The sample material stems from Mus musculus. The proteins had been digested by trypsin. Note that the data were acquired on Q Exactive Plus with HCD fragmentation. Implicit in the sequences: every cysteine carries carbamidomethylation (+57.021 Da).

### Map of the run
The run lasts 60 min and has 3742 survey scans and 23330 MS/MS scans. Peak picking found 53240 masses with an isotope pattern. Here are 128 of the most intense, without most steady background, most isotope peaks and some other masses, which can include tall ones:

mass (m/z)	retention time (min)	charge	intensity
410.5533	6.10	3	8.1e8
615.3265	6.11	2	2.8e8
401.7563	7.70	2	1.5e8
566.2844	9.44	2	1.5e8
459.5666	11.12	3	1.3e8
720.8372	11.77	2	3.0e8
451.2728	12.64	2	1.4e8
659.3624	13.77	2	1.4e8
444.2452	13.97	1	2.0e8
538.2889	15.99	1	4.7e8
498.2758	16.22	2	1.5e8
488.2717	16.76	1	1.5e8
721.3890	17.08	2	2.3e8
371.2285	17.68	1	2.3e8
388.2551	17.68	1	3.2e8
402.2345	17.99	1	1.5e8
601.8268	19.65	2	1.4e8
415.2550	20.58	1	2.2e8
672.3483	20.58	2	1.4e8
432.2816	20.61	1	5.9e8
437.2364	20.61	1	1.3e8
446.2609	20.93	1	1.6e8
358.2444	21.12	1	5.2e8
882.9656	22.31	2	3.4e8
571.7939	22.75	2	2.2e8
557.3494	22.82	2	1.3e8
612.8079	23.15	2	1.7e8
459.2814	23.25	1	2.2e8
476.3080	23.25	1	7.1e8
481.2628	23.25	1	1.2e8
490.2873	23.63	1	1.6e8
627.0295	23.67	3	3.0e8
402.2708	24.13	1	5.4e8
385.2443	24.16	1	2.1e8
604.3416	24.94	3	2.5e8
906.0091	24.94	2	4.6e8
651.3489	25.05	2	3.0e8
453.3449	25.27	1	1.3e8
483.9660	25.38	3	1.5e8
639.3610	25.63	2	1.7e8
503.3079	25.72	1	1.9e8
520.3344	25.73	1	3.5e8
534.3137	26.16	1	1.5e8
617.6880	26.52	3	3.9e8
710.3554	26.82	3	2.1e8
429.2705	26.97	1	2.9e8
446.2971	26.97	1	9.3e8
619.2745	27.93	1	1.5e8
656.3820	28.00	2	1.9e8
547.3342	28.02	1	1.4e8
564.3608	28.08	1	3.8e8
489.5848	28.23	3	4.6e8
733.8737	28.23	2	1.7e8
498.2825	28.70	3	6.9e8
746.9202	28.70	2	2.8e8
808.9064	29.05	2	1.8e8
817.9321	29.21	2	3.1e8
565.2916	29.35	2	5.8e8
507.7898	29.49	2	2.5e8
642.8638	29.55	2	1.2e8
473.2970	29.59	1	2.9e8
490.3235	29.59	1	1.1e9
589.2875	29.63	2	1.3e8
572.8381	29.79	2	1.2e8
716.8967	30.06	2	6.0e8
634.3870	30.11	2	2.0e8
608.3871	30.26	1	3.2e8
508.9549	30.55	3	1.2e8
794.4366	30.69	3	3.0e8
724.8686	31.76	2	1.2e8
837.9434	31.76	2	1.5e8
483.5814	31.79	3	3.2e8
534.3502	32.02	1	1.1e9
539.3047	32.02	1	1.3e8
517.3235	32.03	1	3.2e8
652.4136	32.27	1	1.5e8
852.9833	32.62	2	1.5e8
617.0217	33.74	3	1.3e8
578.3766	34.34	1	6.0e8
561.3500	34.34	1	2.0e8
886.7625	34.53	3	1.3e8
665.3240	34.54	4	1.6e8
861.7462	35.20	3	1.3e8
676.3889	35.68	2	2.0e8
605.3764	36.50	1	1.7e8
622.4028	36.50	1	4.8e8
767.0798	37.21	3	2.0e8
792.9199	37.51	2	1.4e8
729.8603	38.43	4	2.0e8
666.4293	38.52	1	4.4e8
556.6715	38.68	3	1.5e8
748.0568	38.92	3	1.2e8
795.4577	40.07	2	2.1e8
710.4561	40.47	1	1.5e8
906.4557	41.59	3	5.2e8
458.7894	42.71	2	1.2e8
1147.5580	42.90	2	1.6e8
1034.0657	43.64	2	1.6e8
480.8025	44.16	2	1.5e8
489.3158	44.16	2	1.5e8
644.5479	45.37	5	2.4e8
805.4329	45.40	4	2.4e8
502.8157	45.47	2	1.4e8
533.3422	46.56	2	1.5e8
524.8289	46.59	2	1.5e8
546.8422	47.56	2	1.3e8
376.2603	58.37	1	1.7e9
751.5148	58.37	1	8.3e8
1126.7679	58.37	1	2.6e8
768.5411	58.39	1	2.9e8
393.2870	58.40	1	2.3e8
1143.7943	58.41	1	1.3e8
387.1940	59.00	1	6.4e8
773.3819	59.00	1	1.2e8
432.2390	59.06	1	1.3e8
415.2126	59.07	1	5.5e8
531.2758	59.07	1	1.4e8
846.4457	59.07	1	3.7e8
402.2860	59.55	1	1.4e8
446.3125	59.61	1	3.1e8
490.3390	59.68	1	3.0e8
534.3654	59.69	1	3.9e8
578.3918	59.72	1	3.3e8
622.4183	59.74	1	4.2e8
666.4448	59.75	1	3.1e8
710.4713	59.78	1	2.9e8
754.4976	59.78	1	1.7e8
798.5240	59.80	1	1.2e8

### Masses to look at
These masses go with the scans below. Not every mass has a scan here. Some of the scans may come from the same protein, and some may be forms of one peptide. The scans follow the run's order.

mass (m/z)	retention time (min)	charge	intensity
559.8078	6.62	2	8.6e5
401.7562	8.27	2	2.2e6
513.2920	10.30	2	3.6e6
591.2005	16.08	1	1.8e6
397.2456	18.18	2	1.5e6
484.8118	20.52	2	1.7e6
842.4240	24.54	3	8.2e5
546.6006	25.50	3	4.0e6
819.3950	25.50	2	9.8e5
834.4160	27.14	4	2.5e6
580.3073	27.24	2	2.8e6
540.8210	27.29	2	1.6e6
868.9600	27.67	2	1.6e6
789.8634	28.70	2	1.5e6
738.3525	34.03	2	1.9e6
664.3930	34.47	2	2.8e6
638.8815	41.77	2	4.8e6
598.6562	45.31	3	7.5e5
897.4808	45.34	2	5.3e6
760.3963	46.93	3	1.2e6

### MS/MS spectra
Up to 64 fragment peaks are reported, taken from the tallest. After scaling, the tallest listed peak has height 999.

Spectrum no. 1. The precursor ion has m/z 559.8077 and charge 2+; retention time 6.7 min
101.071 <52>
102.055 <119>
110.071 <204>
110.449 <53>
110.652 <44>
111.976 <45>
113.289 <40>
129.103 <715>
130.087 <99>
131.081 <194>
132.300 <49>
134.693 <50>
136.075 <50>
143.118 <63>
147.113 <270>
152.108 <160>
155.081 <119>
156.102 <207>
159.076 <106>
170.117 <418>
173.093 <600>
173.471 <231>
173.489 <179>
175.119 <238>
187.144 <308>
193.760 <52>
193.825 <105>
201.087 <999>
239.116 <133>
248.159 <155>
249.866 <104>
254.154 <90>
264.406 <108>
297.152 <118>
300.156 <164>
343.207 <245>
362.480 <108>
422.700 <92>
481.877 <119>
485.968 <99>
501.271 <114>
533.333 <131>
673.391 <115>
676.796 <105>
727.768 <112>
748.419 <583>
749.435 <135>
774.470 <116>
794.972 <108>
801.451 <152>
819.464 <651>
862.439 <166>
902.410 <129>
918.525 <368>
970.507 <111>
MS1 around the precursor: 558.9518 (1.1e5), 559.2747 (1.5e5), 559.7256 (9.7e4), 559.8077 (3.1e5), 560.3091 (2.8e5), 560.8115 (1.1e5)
Explained peaks: 147.113 y1, 248.159 y2, 533.333 y4, 748.419 y6, 819.464 y7, 918.525 y8, 201.087 b2, 300.156 b3, 129.103 y1-H2O, 130.087 y1-NH3, 801.451 y7-H2O, 173.093 a2, 131.081 internal AS-CO, 159.076 internal AS, 101.071 imm. Q, 102.055 imm. E
Possible peptides:
1) AEVASQK(+86.04)ATK, 90%

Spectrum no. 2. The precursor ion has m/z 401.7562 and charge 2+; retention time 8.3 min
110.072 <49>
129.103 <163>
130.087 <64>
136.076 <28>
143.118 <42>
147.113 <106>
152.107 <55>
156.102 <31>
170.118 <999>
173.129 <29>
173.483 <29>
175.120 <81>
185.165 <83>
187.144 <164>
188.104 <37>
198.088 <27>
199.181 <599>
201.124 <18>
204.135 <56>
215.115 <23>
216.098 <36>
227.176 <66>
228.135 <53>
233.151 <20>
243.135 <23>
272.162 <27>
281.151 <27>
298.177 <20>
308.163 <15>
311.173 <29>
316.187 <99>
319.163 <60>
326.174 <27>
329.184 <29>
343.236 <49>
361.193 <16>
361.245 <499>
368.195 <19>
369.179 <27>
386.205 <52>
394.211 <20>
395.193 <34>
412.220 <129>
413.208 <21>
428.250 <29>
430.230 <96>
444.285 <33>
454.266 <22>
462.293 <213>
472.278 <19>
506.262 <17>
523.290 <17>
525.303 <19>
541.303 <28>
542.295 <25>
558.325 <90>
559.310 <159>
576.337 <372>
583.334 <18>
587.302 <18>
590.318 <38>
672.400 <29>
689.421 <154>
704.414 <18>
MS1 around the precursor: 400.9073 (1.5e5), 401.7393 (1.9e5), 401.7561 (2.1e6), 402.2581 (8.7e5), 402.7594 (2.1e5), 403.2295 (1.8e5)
Explained peaks: 147.113 y1, 361.245 y2, 576.337 y5, 689.421 y6, 227.176 b2, 129.103 y1-H2O, 130.087 y1-NH3, 343.236 y2-H2O, 558.325 y5-H2O, 559.310 y5-NH3, 672.400 y6-NH3, 199.181 a2, 198.088 internal AGS-H2O, 216.098 internal AGS, 329.184 internal LAGS, 430.230 internal AGSK(+86.04)
Possible peptides:
1) ILAGSK(+86.04)K, 90%

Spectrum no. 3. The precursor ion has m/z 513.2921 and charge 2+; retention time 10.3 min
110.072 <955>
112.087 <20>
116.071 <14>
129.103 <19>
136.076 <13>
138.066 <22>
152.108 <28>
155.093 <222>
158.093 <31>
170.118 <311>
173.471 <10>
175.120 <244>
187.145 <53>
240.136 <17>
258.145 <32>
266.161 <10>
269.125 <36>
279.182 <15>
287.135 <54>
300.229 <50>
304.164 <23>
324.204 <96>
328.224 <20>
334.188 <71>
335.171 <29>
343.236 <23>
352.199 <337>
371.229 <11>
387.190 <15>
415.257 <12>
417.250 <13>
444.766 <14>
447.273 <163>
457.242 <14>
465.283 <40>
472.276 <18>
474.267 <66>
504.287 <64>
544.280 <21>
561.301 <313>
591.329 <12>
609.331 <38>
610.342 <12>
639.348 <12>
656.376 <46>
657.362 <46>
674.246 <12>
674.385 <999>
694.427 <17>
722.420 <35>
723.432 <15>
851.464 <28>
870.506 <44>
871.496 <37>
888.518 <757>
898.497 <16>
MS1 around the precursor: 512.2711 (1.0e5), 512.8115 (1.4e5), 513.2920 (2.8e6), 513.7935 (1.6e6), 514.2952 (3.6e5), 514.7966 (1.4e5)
Explained peaks: 175.120 y1, 304.164 y2, 417.250 y3, 474.267 y4, 561.301 y5, 674.385 y6, 888.518 y7, 444.766 y7^2, 352.199 b2, 465.283 b3, 609.331 b5, 722.420 b6, 851.464 b7, 158.093 y1-NH3, 287.135 y2-NH3, 457.242 y4-NH3, 656.376 y6-H2O, 657.362 y6-NH3, 870.506 y7-H2O, 871.496 y7-NH3, 334.188 b2-H2O, 335.171 b2-NH3, 447.273 b3-H2O, 591.329 b5-H2O, 324.204 a2, 694.427 a6, 504.287 precursor-H2O^2, 240.136 internal LSG-H2O, 258.145 internal LSG, 300.229 internal K(+86.04)L-CO, 328.224 internal K(+86.04)L, 371.229 internal LSGI, 387.190 internal SGIE, 415.257 internal K(+86.04)LS, 472.276 internal K(+86.04)LSG, 110.072 imm. H, 112.087 imm. R-NH3
Possible peptides:
1) HK(+86.04)LSGIER, 90%

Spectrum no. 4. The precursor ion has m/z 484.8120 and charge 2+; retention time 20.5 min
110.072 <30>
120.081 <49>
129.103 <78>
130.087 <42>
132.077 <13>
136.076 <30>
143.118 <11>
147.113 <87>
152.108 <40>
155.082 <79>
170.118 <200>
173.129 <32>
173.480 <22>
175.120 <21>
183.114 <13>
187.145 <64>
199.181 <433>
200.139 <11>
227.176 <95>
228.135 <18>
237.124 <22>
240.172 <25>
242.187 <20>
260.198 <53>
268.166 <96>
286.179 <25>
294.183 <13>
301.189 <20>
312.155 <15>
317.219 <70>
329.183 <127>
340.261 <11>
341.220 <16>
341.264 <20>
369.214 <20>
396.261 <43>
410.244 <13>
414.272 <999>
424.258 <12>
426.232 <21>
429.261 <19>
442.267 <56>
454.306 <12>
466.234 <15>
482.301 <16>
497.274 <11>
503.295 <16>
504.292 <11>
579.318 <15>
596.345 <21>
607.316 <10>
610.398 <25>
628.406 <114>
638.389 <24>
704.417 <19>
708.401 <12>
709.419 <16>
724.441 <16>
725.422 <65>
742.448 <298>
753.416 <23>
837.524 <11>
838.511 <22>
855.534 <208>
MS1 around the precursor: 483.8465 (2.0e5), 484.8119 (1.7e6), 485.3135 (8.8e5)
Explained peaks: 147.113 y1, 260.198 y2, 317.219 y3, 414.272 y4, 628.406 y5, 742.448 y6, 855.534 y7, 227.176 b2, 341.220 b3, 129.103 y1-H2O, 130.087 y1-NH3, 242.187 y2-H2O, 396.261 y4-H2O, 725.422 y6-NH3, 838.511 y7-NH3, 199.181 a2, 155.082 internal PG, 200.139 internal LN-CO, 228.135 internal LN, 268.166 internal PGL, 301.189 internal NK(+86.04)-CO, 329.183 internal NK(+86.04), 369.214 internal K(+86.04)PG, 442.267 internal LNK(+86.04), 482.301 internal K(+86.04)PGL
Possible peptides:
1) ILNK(+86.04)PGLK, 75%
2) LLNK(+86.04)PGLK, 15%
I/L variants: identical fragment masses.

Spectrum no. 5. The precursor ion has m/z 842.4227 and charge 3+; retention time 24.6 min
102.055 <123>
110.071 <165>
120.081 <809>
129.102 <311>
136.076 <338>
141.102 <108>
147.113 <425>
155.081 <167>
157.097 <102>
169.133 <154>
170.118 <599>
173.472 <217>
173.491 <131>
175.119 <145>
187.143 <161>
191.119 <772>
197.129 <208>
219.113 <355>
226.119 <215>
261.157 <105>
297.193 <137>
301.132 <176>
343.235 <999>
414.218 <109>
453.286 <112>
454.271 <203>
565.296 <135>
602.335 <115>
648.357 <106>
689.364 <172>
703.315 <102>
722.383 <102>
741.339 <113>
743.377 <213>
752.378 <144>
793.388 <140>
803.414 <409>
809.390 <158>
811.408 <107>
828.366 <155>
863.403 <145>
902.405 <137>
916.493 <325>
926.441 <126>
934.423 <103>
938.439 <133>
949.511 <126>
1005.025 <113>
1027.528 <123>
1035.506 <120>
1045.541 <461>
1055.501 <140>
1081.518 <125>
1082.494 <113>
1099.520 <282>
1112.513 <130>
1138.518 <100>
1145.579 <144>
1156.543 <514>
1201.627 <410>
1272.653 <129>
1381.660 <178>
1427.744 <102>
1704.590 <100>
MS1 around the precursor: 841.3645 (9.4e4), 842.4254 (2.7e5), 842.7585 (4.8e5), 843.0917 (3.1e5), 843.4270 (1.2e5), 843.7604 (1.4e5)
Explained peaks: 147.113 y1, 343.235 y3, 602.335 y5, 689.364 y6, 803.414 y7, 916.493 y8, 1045.541 y9, 1201.627 y11, 219.113 b2, 741.339 b7, 828.366 b8, 1099.520 b10, 1156.543 b11, 1381.660 b14, 129.102 y1-H2O, 453.286 y4-H2O, 454.271 y4-NH3, 1027.528 y9-H2O, 1081.518 b10-H2O, 1082.494 b10-NH3, 191.119 a2, 155.081 internal GP, 157.097 internal GV, 169.133 internal PV-CO, 197.129 internal PV, 226.119 internal QP, 102.055 imm. E, 110.071 imm. H, 120.081 imm. F
Possible peptides:
1) AFEGQAHSGK(+86.04)GPAGVELNSMQPVK, 90%

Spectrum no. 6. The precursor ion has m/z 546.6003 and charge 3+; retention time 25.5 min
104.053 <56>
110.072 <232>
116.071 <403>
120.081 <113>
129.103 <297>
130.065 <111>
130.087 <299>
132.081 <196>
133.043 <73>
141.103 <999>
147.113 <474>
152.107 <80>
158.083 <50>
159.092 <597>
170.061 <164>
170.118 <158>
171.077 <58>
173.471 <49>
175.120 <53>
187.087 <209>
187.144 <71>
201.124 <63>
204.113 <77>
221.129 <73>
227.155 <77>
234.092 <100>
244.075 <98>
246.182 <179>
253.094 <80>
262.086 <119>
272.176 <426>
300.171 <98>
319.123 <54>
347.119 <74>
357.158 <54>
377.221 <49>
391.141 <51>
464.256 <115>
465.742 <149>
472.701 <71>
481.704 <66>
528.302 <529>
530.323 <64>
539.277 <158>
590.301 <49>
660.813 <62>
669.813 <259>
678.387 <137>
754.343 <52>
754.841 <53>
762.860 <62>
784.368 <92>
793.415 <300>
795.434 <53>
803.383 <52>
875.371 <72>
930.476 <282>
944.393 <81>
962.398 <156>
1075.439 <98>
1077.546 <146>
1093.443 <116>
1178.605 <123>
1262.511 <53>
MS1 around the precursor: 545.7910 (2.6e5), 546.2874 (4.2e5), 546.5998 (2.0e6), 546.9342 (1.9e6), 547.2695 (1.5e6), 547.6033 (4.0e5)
Explained peaks: 147.113 y1, 246.182 y2, 377.221 y3, 464.256 y4, 678.387 y5, 793.415 y6, 930.476 y7, 465.742 y7^2, 1077.546 y8, 539.277 y8^2, 1178.605 y9, 669.813 y10^2, 762.860 y11^2, 300.171 b2, 129.103 y1-H2O, 130.087 y1-NH3, 660.813 y10-H2O^2, 754.343 y11-NH3^2, 272.176 a2, 234.092 internal CT-CO, 244.075 internal CT-H2O, 253.094 internal HD, 262.086 internal CT, 319.123 internal WC-CO, 347.119 internal WC, 104.053 imm. M, 110.072 imm. H, 120.081 imm. F, 133.043 imm. C(cam), 159.092 imm. W, 754.841 y11-NH3^2 isotope
Possible peptides:
1) LWCTFHDK(+86.04)SMVK, 90%

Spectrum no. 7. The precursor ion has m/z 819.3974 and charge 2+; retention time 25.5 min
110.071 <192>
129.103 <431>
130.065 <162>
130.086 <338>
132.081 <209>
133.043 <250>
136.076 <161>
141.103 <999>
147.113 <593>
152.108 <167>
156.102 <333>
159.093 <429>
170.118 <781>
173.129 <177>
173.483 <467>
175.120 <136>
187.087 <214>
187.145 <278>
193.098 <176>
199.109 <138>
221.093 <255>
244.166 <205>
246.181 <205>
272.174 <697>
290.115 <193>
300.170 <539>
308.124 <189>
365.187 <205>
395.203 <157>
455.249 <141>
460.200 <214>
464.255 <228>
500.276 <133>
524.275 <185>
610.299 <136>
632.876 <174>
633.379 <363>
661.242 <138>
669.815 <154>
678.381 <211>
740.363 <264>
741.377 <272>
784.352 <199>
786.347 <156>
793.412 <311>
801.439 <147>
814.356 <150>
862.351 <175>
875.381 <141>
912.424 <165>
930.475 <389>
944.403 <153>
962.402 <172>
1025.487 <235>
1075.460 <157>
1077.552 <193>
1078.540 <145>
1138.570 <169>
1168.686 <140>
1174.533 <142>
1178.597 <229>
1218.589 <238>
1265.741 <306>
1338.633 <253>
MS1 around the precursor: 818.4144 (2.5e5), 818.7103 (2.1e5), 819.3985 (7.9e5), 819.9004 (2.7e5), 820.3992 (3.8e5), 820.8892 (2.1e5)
Same neutral mass as scan 6, at another charge and at about the same time. Recurring here: scan 6's y2, y4, y5, y6, y7, y8, y9 and y10^2.
Explained peaks: 147.113 y1, 246.181 y2, 464.255 y4, 678.381 y5, 793.412 y6, 930.475 y7, 1077.552 y8, 1178.597 y9, 1338.633 y10, 669.815 y10^2, 300.170 b2, 460.200 b3, 1174.533 b8, 129.103 y1-H2O, 130.086 y1-NH3, 272.174 a2, 110.071 imm. H, 133.043 imm. C(cam), 159.093 imm. W
Possible peptides:
1) LWCTFHDK(+86.04)SMVK, 90%

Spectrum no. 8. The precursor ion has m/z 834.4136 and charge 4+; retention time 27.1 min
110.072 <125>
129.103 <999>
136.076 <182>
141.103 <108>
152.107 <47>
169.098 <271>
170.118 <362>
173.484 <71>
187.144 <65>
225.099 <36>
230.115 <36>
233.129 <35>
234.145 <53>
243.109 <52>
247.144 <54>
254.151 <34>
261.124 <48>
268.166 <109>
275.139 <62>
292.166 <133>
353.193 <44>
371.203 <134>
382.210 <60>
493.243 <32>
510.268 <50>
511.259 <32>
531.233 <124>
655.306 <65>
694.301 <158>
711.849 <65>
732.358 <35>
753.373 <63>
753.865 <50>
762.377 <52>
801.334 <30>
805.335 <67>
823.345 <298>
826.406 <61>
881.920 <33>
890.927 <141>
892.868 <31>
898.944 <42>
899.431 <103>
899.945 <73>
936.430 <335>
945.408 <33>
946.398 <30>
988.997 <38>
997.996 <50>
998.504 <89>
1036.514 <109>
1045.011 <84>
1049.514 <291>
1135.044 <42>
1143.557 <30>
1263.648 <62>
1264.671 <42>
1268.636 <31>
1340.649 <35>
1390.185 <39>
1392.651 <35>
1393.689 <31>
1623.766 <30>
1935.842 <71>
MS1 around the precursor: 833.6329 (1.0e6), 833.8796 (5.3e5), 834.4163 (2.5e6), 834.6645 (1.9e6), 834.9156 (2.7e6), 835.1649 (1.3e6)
Explained peaks: 234.145 y2, 371.203 y3, 531.233 y4, 694.301 y5, 823.345 y6, 936.430 y7, 1049.514 y8, 1263.648 y9, 997.996 y15^2, 292.166 b2, 1340.649 b11, 1036.514 b17^2, 1143.557 b18^2, 129.103 y1-H2O, 353.193 y3-H2O, 805.335 y6-H2O, 988.997 y15-H2O^2, 275.139 b2-NH3, 898.944 b15-H2O^2, 899.431 b15-NH3^2, 1135.044 b18-NH3^2, 1393.689 b22-H2O^2, 141.103 internal PA-CO, 169.098 internal PA, 225.099 internal HS, 230.115 internal TQ, 233.129 internal PY-CO, 243.109 internal NQ, 261.124 internal PY, 268.166 internal PAV, 382.210 internal PAVN, 510.268 internal PAVNQ, 732.358 internal PYLTQE, 110.072 imm. H, 136.076 imm. Y, 998.504 y15^2 isotope
Possible peptides:
1) YKPAVNQIECHPYLTQEK(+86.04)LIEYCHSK, 40%

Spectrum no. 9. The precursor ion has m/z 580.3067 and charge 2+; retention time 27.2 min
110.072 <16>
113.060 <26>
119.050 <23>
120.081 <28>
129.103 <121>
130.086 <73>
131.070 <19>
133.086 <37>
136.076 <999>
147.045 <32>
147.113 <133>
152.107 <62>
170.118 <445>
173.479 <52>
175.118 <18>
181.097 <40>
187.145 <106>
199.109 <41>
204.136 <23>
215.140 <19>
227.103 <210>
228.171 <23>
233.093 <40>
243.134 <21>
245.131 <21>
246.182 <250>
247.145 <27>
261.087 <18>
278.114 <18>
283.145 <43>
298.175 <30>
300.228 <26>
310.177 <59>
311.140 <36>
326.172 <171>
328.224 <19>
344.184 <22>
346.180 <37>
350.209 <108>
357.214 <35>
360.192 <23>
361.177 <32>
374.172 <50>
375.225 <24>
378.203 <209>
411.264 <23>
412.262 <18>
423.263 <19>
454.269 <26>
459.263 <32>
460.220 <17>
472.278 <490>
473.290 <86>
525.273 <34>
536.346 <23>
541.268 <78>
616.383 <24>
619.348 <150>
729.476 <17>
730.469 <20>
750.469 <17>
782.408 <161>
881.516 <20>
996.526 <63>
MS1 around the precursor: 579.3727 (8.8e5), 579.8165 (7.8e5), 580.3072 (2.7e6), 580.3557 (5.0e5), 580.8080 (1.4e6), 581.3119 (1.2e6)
Explained peaks: 147.113 y1, 246.182 y2, 375.225 y3, 472.278 y4, 619.348 y5, 310.177 y5^2, 782.408 y6, 378.203 b2, 541.268 b3, 129.103 y1-H2O, 130.086 y1-NH3, 228.171 y2-H2O, 357.214 y3-H2O, 454.269 y4-H2O, 360.192 b2-H2O, 361.177 b2-NH3, 350.209 a2, 199.109 internal PE-CO, 227.103 internal PE, 245.131 internal FP, 283.145 internal YF-CO, 311.140 internal YF, 326.172 internal PEV, 374.172 internal FPE, 525.273 internal K(+86.04)YF, 120.081 imm. F, 136.076 imm. Y
Possible peptides:
1) YK(+86.04)YFPEVK, 90%

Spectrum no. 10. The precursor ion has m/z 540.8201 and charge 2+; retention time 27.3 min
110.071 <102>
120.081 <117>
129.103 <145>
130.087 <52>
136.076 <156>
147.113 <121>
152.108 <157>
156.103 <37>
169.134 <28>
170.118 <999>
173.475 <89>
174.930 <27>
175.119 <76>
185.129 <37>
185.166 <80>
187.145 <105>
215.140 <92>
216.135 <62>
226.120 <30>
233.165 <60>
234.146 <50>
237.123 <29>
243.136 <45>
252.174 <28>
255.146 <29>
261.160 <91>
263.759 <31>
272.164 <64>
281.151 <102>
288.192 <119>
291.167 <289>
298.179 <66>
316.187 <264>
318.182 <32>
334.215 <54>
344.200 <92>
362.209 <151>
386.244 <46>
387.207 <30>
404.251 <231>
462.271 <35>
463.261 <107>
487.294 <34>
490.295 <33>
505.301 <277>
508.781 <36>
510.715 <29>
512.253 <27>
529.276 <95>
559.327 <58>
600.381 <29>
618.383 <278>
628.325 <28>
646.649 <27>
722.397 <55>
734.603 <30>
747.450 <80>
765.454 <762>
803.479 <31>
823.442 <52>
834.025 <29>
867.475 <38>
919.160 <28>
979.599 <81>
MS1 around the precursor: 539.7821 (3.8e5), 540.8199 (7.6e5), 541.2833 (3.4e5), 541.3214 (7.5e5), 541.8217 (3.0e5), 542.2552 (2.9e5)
Explained peaks: 147.113 y1, 234.146 y2, 291.167 y3, 404.251 y4, 505.301 y5, 618.383 y6, 765.454 y7, 490.295 y8^2, 316.187 b2, 463.261 b3, 129.103 y1-H2O, 130.087 y1-NH3, 216.135 y2-H2O, 386.244 y4-H2O, 487.294 y5-H2O, 747.450 y7-H2O, 298.179 b2-H2O, 288.192 a2, 187.145 internal LT-CO, 215.140 internal LT, 233.165 internal FL-CO, 261.160 internal FL, 272.164 internal TLG, 334.215 internal K(+86.04)F-CO, 362.209 internal K(+86.04)F, 120.081 imm. F
Possible peptides:
1) TK(+86.04)FLTLGSK, 90%

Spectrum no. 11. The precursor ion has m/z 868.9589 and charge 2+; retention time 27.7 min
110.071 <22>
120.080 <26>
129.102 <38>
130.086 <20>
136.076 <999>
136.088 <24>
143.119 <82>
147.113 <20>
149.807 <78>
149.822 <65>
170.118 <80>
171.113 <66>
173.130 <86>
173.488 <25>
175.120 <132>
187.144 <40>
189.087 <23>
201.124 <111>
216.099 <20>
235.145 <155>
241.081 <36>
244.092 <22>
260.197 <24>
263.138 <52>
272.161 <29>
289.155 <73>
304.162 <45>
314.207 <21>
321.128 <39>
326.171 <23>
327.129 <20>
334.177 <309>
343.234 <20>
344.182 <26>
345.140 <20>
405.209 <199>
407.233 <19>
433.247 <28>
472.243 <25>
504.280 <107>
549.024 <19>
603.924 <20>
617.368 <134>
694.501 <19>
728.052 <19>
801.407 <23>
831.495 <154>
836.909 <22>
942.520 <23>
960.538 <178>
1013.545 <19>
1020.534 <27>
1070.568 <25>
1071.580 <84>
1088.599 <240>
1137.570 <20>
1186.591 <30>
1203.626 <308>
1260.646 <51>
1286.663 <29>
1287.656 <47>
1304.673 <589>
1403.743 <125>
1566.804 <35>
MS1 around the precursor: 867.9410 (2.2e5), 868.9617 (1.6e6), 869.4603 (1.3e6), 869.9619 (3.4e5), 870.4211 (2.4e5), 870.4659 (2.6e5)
Explained peaks: 175.120 y1, 304.162 y2, 405.209 y3, 504.280 y4, 617.368 y5, 831.495 y6, 960.538 y7, 1088.599 y8, 1203.626 y9, 1304.673 y10, 1403.743 y11, 1566.804 y12, 171.113 b2, 334.177 b3, 433.247 b4, 942.520 y7-H2O, 1071.580 y8-NH3, 1186.591 y9-NH3, 1286.663 y10-H2O, 1287.656 y10-NH3, 143.119 a2, 173.130 internal VT-CO, 201.124 internal VT, 216.099 internal DQ-CO, 235.145 internal YV-CO, 244.092 internal DQ, 263.138 internal YV, 314.207 internal LVT, 326.171 internal EK(+86.04)-H2O, 327.129 internal TDQ-H2O, 344.182 internal EK(+86.04), 345.140 internal TDQ, 472.243 internal QEK(+86.04), 136.076 imm. Y
Possible peptides:
1) GLYVTDQEK(+86.04)LVTER, 90%

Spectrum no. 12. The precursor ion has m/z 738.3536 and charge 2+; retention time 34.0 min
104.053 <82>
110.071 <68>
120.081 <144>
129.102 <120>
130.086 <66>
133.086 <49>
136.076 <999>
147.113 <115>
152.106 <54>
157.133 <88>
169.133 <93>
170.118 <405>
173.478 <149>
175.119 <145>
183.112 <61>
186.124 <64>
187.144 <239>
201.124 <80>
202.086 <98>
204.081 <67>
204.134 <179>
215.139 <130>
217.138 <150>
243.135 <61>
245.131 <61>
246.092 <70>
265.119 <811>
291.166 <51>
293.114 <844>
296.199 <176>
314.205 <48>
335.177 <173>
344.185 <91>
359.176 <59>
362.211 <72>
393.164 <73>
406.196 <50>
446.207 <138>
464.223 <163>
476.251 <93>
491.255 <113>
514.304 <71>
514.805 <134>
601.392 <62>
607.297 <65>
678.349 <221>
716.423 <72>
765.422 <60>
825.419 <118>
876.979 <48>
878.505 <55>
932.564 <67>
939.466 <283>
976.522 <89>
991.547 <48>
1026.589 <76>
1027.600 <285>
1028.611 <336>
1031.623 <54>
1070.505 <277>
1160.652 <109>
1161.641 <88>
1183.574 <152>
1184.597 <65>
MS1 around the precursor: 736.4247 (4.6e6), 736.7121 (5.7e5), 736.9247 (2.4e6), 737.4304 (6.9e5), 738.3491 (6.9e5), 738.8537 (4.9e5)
Explained peaks: 147.113 y1, 204.134 y2, 335.177 y3, 464.223 y4, 678.349 y5, 825.419 y6, 939.466 y7, 1070.505 y8, 1183.574 y9, 293.114 b2, 406.196 b3, 129.102 y1-H2O, 130.086 y1-NH3, 186.124 y2-H2O, 446.207 y4-H2O, 265.119 a2, 215.139 internal EI-CO, 217.138 internal IM-CO, 243.135 internal EI, 245.131 internal IM, 246.092 internal MN, 344.185 internal K(+86.04)E, 359.176 internal IMN, 476.251 internal NFK(+86.04), 104.053 imm. M, 120.081 imm. F, 136.076 imm. Y
Possible peptides:
1) YEIMNFK(+86.04)EMGK, 90%

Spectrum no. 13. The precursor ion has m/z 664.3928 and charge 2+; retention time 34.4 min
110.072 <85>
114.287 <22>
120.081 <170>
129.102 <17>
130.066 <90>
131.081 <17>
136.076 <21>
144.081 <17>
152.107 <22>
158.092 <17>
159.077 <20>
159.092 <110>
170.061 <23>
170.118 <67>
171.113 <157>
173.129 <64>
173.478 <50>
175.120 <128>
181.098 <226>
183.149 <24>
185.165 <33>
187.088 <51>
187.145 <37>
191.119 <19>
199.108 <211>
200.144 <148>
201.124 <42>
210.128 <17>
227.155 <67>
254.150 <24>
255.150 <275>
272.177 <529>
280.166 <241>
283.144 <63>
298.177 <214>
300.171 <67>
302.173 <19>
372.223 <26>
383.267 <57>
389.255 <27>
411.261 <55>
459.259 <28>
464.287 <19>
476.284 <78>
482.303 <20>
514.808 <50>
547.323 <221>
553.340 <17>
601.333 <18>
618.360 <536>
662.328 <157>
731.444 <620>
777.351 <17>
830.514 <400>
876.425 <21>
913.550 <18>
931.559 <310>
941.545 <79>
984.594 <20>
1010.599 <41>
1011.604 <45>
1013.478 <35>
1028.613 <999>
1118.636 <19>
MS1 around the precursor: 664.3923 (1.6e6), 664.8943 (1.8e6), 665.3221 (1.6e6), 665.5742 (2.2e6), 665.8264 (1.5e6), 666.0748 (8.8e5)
Explained peaks: 175.120 y1, 389.255 y2, 476.284 y3, 547.323 y4, 618.360 y5, 731.444 y6, 830.514 y7, 931.559 y8, 1028.613 y9, 514.808 y9^2, 300.171 b2, 158.092 y1-NH3, 372.223 y2-NH3, 459.259 y3-NH3, 601.333 y5-NH3, 913.550 y8-H2O, 1010.599 y9-H2O, 272.177 a2, 131.081 internal AS-CO, 159.077 internal AS, 171.113 internal PT-CO, 173.129 internal TV-CO, 181.098 internal PT-H2O, 199.108 internal PT, 201.124 internal TV, 280.166 internal PTV-H2O, 298.177 internal PTV, 302.173 internal SK(+86.04), 411.261 internal LPTV, 553.340 internal PTVIAA, 159.092 imm. W, 1011.604 y9-H2O isotope
Possible peptides:
1) WLPTVIAASK(+86.04)R, 90%

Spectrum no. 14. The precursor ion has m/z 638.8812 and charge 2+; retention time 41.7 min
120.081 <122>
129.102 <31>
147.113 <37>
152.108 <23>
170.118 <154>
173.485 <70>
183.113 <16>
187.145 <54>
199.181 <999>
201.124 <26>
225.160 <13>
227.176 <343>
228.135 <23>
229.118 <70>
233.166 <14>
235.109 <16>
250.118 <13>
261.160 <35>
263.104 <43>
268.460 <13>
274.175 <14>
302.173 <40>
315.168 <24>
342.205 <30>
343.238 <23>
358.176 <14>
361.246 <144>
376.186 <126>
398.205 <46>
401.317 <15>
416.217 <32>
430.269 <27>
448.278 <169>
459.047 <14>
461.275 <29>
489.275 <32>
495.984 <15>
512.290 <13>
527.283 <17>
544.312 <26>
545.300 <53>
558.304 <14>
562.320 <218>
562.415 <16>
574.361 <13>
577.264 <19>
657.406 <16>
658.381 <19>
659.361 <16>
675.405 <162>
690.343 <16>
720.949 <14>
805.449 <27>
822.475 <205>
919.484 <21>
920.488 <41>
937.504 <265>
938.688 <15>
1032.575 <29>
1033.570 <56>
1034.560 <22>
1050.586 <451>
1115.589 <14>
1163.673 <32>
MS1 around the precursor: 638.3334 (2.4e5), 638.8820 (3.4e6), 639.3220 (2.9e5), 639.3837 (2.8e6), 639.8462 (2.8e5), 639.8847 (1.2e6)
Explained peaks: 147.113 y1, 361.246 y2, 448.278 y3, 562.320 y4, 675.405 y5, 822.475 y6, 937.504 y7, 1050.586 y8, 1163.673 y9, 227.176 b2, 129.102 y1-H2O, 343.238 y2-H2O, 430.269 y3-H2O, 544.312 y4-H2O, 545.300 y4-NH3, 658.381 y5-NH3, 805.449 y6-NH3, 919.484 y7-H2O, 1032.575 y8-H2O, 1033.570 y8-NH3, 199.181 a2, 201.124 internal LD-CO, 228.135 internal LN, 229.118 internal LD, 233.166 internal FL-CO, 235.109 internal DF-CO, 261.160 internal FL, 263.104 internal DF, 274.175 internal SK(+86.04)-CO, 302.173 internal SK(+86.04), 315.168 internal LNS, 342.205 internal ILD, 376.186 internal LDF, 398.205 internal NSK(+86.04)-H2O, 416.217 internal NSK(+86.04), 489.275 internal ILDF, 120.081 imm. F
Possible peptides:
1) LILDFLNSK(+86.04)K, 90%

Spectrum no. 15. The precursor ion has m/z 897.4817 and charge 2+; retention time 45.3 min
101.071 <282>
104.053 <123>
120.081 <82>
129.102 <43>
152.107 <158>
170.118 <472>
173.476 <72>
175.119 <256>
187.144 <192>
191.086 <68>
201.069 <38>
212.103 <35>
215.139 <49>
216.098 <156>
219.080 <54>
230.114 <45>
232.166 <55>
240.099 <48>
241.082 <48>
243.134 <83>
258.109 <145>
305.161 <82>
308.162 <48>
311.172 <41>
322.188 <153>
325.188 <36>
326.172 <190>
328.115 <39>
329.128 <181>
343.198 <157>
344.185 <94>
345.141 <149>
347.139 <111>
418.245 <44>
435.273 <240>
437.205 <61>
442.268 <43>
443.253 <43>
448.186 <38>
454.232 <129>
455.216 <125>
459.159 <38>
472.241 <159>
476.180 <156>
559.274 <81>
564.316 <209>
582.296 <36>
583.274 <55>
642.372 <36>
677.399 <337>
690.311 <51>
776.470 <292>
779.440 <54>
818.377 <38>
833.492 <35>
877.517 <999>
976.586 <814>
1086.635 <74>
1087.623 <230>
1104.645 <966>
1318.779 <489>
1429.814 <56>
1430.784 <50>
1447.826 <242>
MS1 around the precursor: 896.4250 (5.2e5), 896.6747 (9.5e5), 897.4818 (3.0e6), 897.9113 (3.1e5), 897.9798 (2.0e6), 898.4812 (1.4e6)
Explained peaks: 175.119 y1, 322.188 y2, 435.273 y3, 564.316 y4, 677.399 y5, 776.470 y6, 877.517 y7, 976.586 y8, 1104.645 y9, 1318.779 y10, 1447.826 y11, 219.080 b2, 347.139 b3, 476.180 b4, 690.311 b5, 818.377 b6, 305.161 y2-NH3, 418.245 y3-NH3, 1086.635 y9-H2O, 1087.623 y9-NH3, 1429.814 y11-H2O, 1430.784 y11-NH3, 779.440 y12-H2O^2, 201.069 b2-H2O, 329.128 b3-H2O, 459.159 b4-NH3, 191.086 a2, 448.186 a4, 215.139 internal LE-CO, 216.098 internal SQ, 230.114 internal QE-CO, 240.099 internal QE-H2O, 243.134 internal LE, 258.109 internal QE, 326.172 internal EK(+86.04)-H2O, 343.198 internal K(+86.04)Q, 344.185 internal EK(+86.04), 345.141 internal SQE, 442.268 internal K(+86.04)QV, 443.253 internal TVLE, 454.232 internal QEK(+86.04)-H2O, 472.241 internal QEK(+86.04), 559.274 internal SQEK(+86.04), 101.071 imm. Q, 104.053 imm. M, 120.081 imm. F
Possible peptides:
1) MSQEK(+86.04)QVTVLELFR, 90%

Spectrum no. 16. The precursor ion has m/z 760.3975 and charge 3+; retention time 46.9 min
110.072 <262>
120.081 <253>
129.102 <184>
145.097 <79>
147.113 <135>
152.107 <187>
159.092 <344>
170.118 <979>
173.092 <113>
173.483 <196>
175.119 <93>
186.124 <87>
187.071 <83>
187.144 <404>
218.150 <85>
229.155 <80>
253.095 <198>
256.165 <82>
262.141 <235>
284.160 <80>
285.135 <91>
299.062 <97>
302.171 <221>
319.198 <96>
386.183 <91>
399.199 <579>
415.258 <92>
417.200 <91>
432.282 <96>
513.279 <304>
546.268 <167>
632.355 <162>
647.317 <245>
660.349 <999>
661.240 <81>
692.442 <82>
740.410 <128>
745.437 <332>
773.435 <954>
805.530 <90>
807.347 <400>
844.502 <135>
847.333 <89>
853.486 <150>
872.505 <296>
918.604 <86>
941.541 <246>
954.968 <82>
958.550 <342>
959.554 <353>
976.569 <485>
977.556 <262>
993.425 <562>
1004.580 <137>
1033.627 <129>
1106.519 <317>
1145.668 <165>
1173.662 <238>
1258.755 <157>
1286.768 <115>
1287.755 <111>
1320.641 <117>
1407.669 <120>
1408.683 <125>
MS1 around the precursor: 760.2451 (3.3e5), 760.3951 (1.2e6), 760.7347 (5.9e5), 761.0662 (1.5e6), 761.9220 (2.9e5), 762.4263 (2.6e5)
Explained peaks: 147.113 y1, 262.141 y2, 399.199 y3, 546.268 y4, 647.317 y5, 807.347 y6, 993.425 y7, 1106.519 y8, 1320.641 y9, 1407.669 y10, 513.279 b4, 660.349 b5, 773.435 b6, 872.505 b7, 1173.662 b9, 1286.768 b10, 129.102 y1-H2O, 632.355 a5, 745.437 a6, 844.502 a7, 1145.668 a9, 1258.755 a10, 253.095 internal HD, 284.160 internal SK(+86.04)-H2O, 285.135 internal FH, 302.171 internal SK(+86.04), 386.183 internal TFH, 415.258 internal SK(+86.04)L, 110.072 imm. H, 120.081 imm. F, 159.092 imm. W, 1408.683 y10 isotope
Possible peptides:
1) RQDLFIVSK(+86.04)LWCTFHDK, 90%

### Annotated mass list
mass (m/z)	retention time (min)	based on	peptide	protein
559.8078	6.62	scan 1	AEVASQK(+86.04)ATK	Epb41l2
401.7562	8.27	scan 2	ILAGSK(+86.04)K	Grm5 (or a close relative)
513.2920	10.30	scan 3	HK(+86.04)LSGIER	Gad1
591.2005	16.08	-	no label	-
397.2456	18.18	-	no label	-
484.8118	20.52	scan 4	ILNK(+86.04)PGLK (I or L uncertain)	Akr1b1 (or a close relative)
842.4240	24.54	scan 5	AFEGQAHSGK(+86.04)GPAGVELNSMQPVK	Slc2a3
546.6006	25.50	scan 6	LWCTFHDK(+86.04)SMVK	Akr1b1
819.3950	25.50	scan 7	LWCTFHDK(+86.04)SMVK	Akr1b1
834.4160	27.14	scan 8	YKPAVNQIECHPYLTQEK(+86.04)LIEYCHSK (only a guess)	Akr1b1, if the peptide is right
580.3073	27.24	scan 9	YK(+86.04)YFPEVK	Gad1
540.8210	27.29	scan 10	TK(+86.04)FLTLGSK	Epb41l2
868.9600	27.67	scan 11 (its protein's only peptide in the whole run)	GLYVTDQEK(+86.04)LVTER	Camsap2 (rests on one peptide)
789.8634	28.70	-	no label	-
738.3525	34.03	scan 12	YEIMNFK(+86.04)EMGK	Grm5
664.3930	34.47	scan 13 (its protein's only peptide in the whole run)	WLPTVIAASK(+86.04)R	Atg7 (rests on one peptide)
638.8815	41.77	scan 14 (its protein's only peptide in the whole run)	LILDFLNSK(+86.04)K	Wdr47 (rests on one peptide)
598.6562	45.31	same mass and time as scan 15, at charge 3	MSQEK(+86.04)QVTVLELFR	Slc2a3
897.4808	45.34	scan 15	MSQEK(+86.04)QVTVLELFR	Slc2a3
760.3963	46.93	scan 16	RQDLFIVSK(+86.04)LWCTFHDK	Akr1b1

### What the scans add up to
- Scans 1 and 10: 2 peptides of Band 4.1-like protein 2 (Epb41l2, O70318). These scans cover residues 197-206 and 499-507 of its 988 residues.
- Scans 2 and 12: 2 peptides of Metabotropic glutamate receptor 5 (Grm5, Q3UVX5). These scans cover residues 465-475 and 671-677 of its 1203 residues. 1 of the peptides could also come from a close relative.
- Scans 3 and 9: 2 peptides of Glutamate decarboxylase 1 (Gad1, P48318). These scans cover residues 264-271 and 387-394 of its 593 residues.
- Scans 4, 6, 7 and 16: 3 peptides of Aldo-keto reductase family 1 member B1 (Akr1b1, P45376). These scans cover residues 70-90 and 170-177 of its 316 residues. 1 of the peptides could also come from a close relative. Scan 8 may belong here too.
- Scans 5 and 15: 2 peptides of Solute carrier family 2, facilitated glucose transporter member 3 (Slc2a3, P32037). These scans cover residues 249-262 and 464-487 of its 493 residues.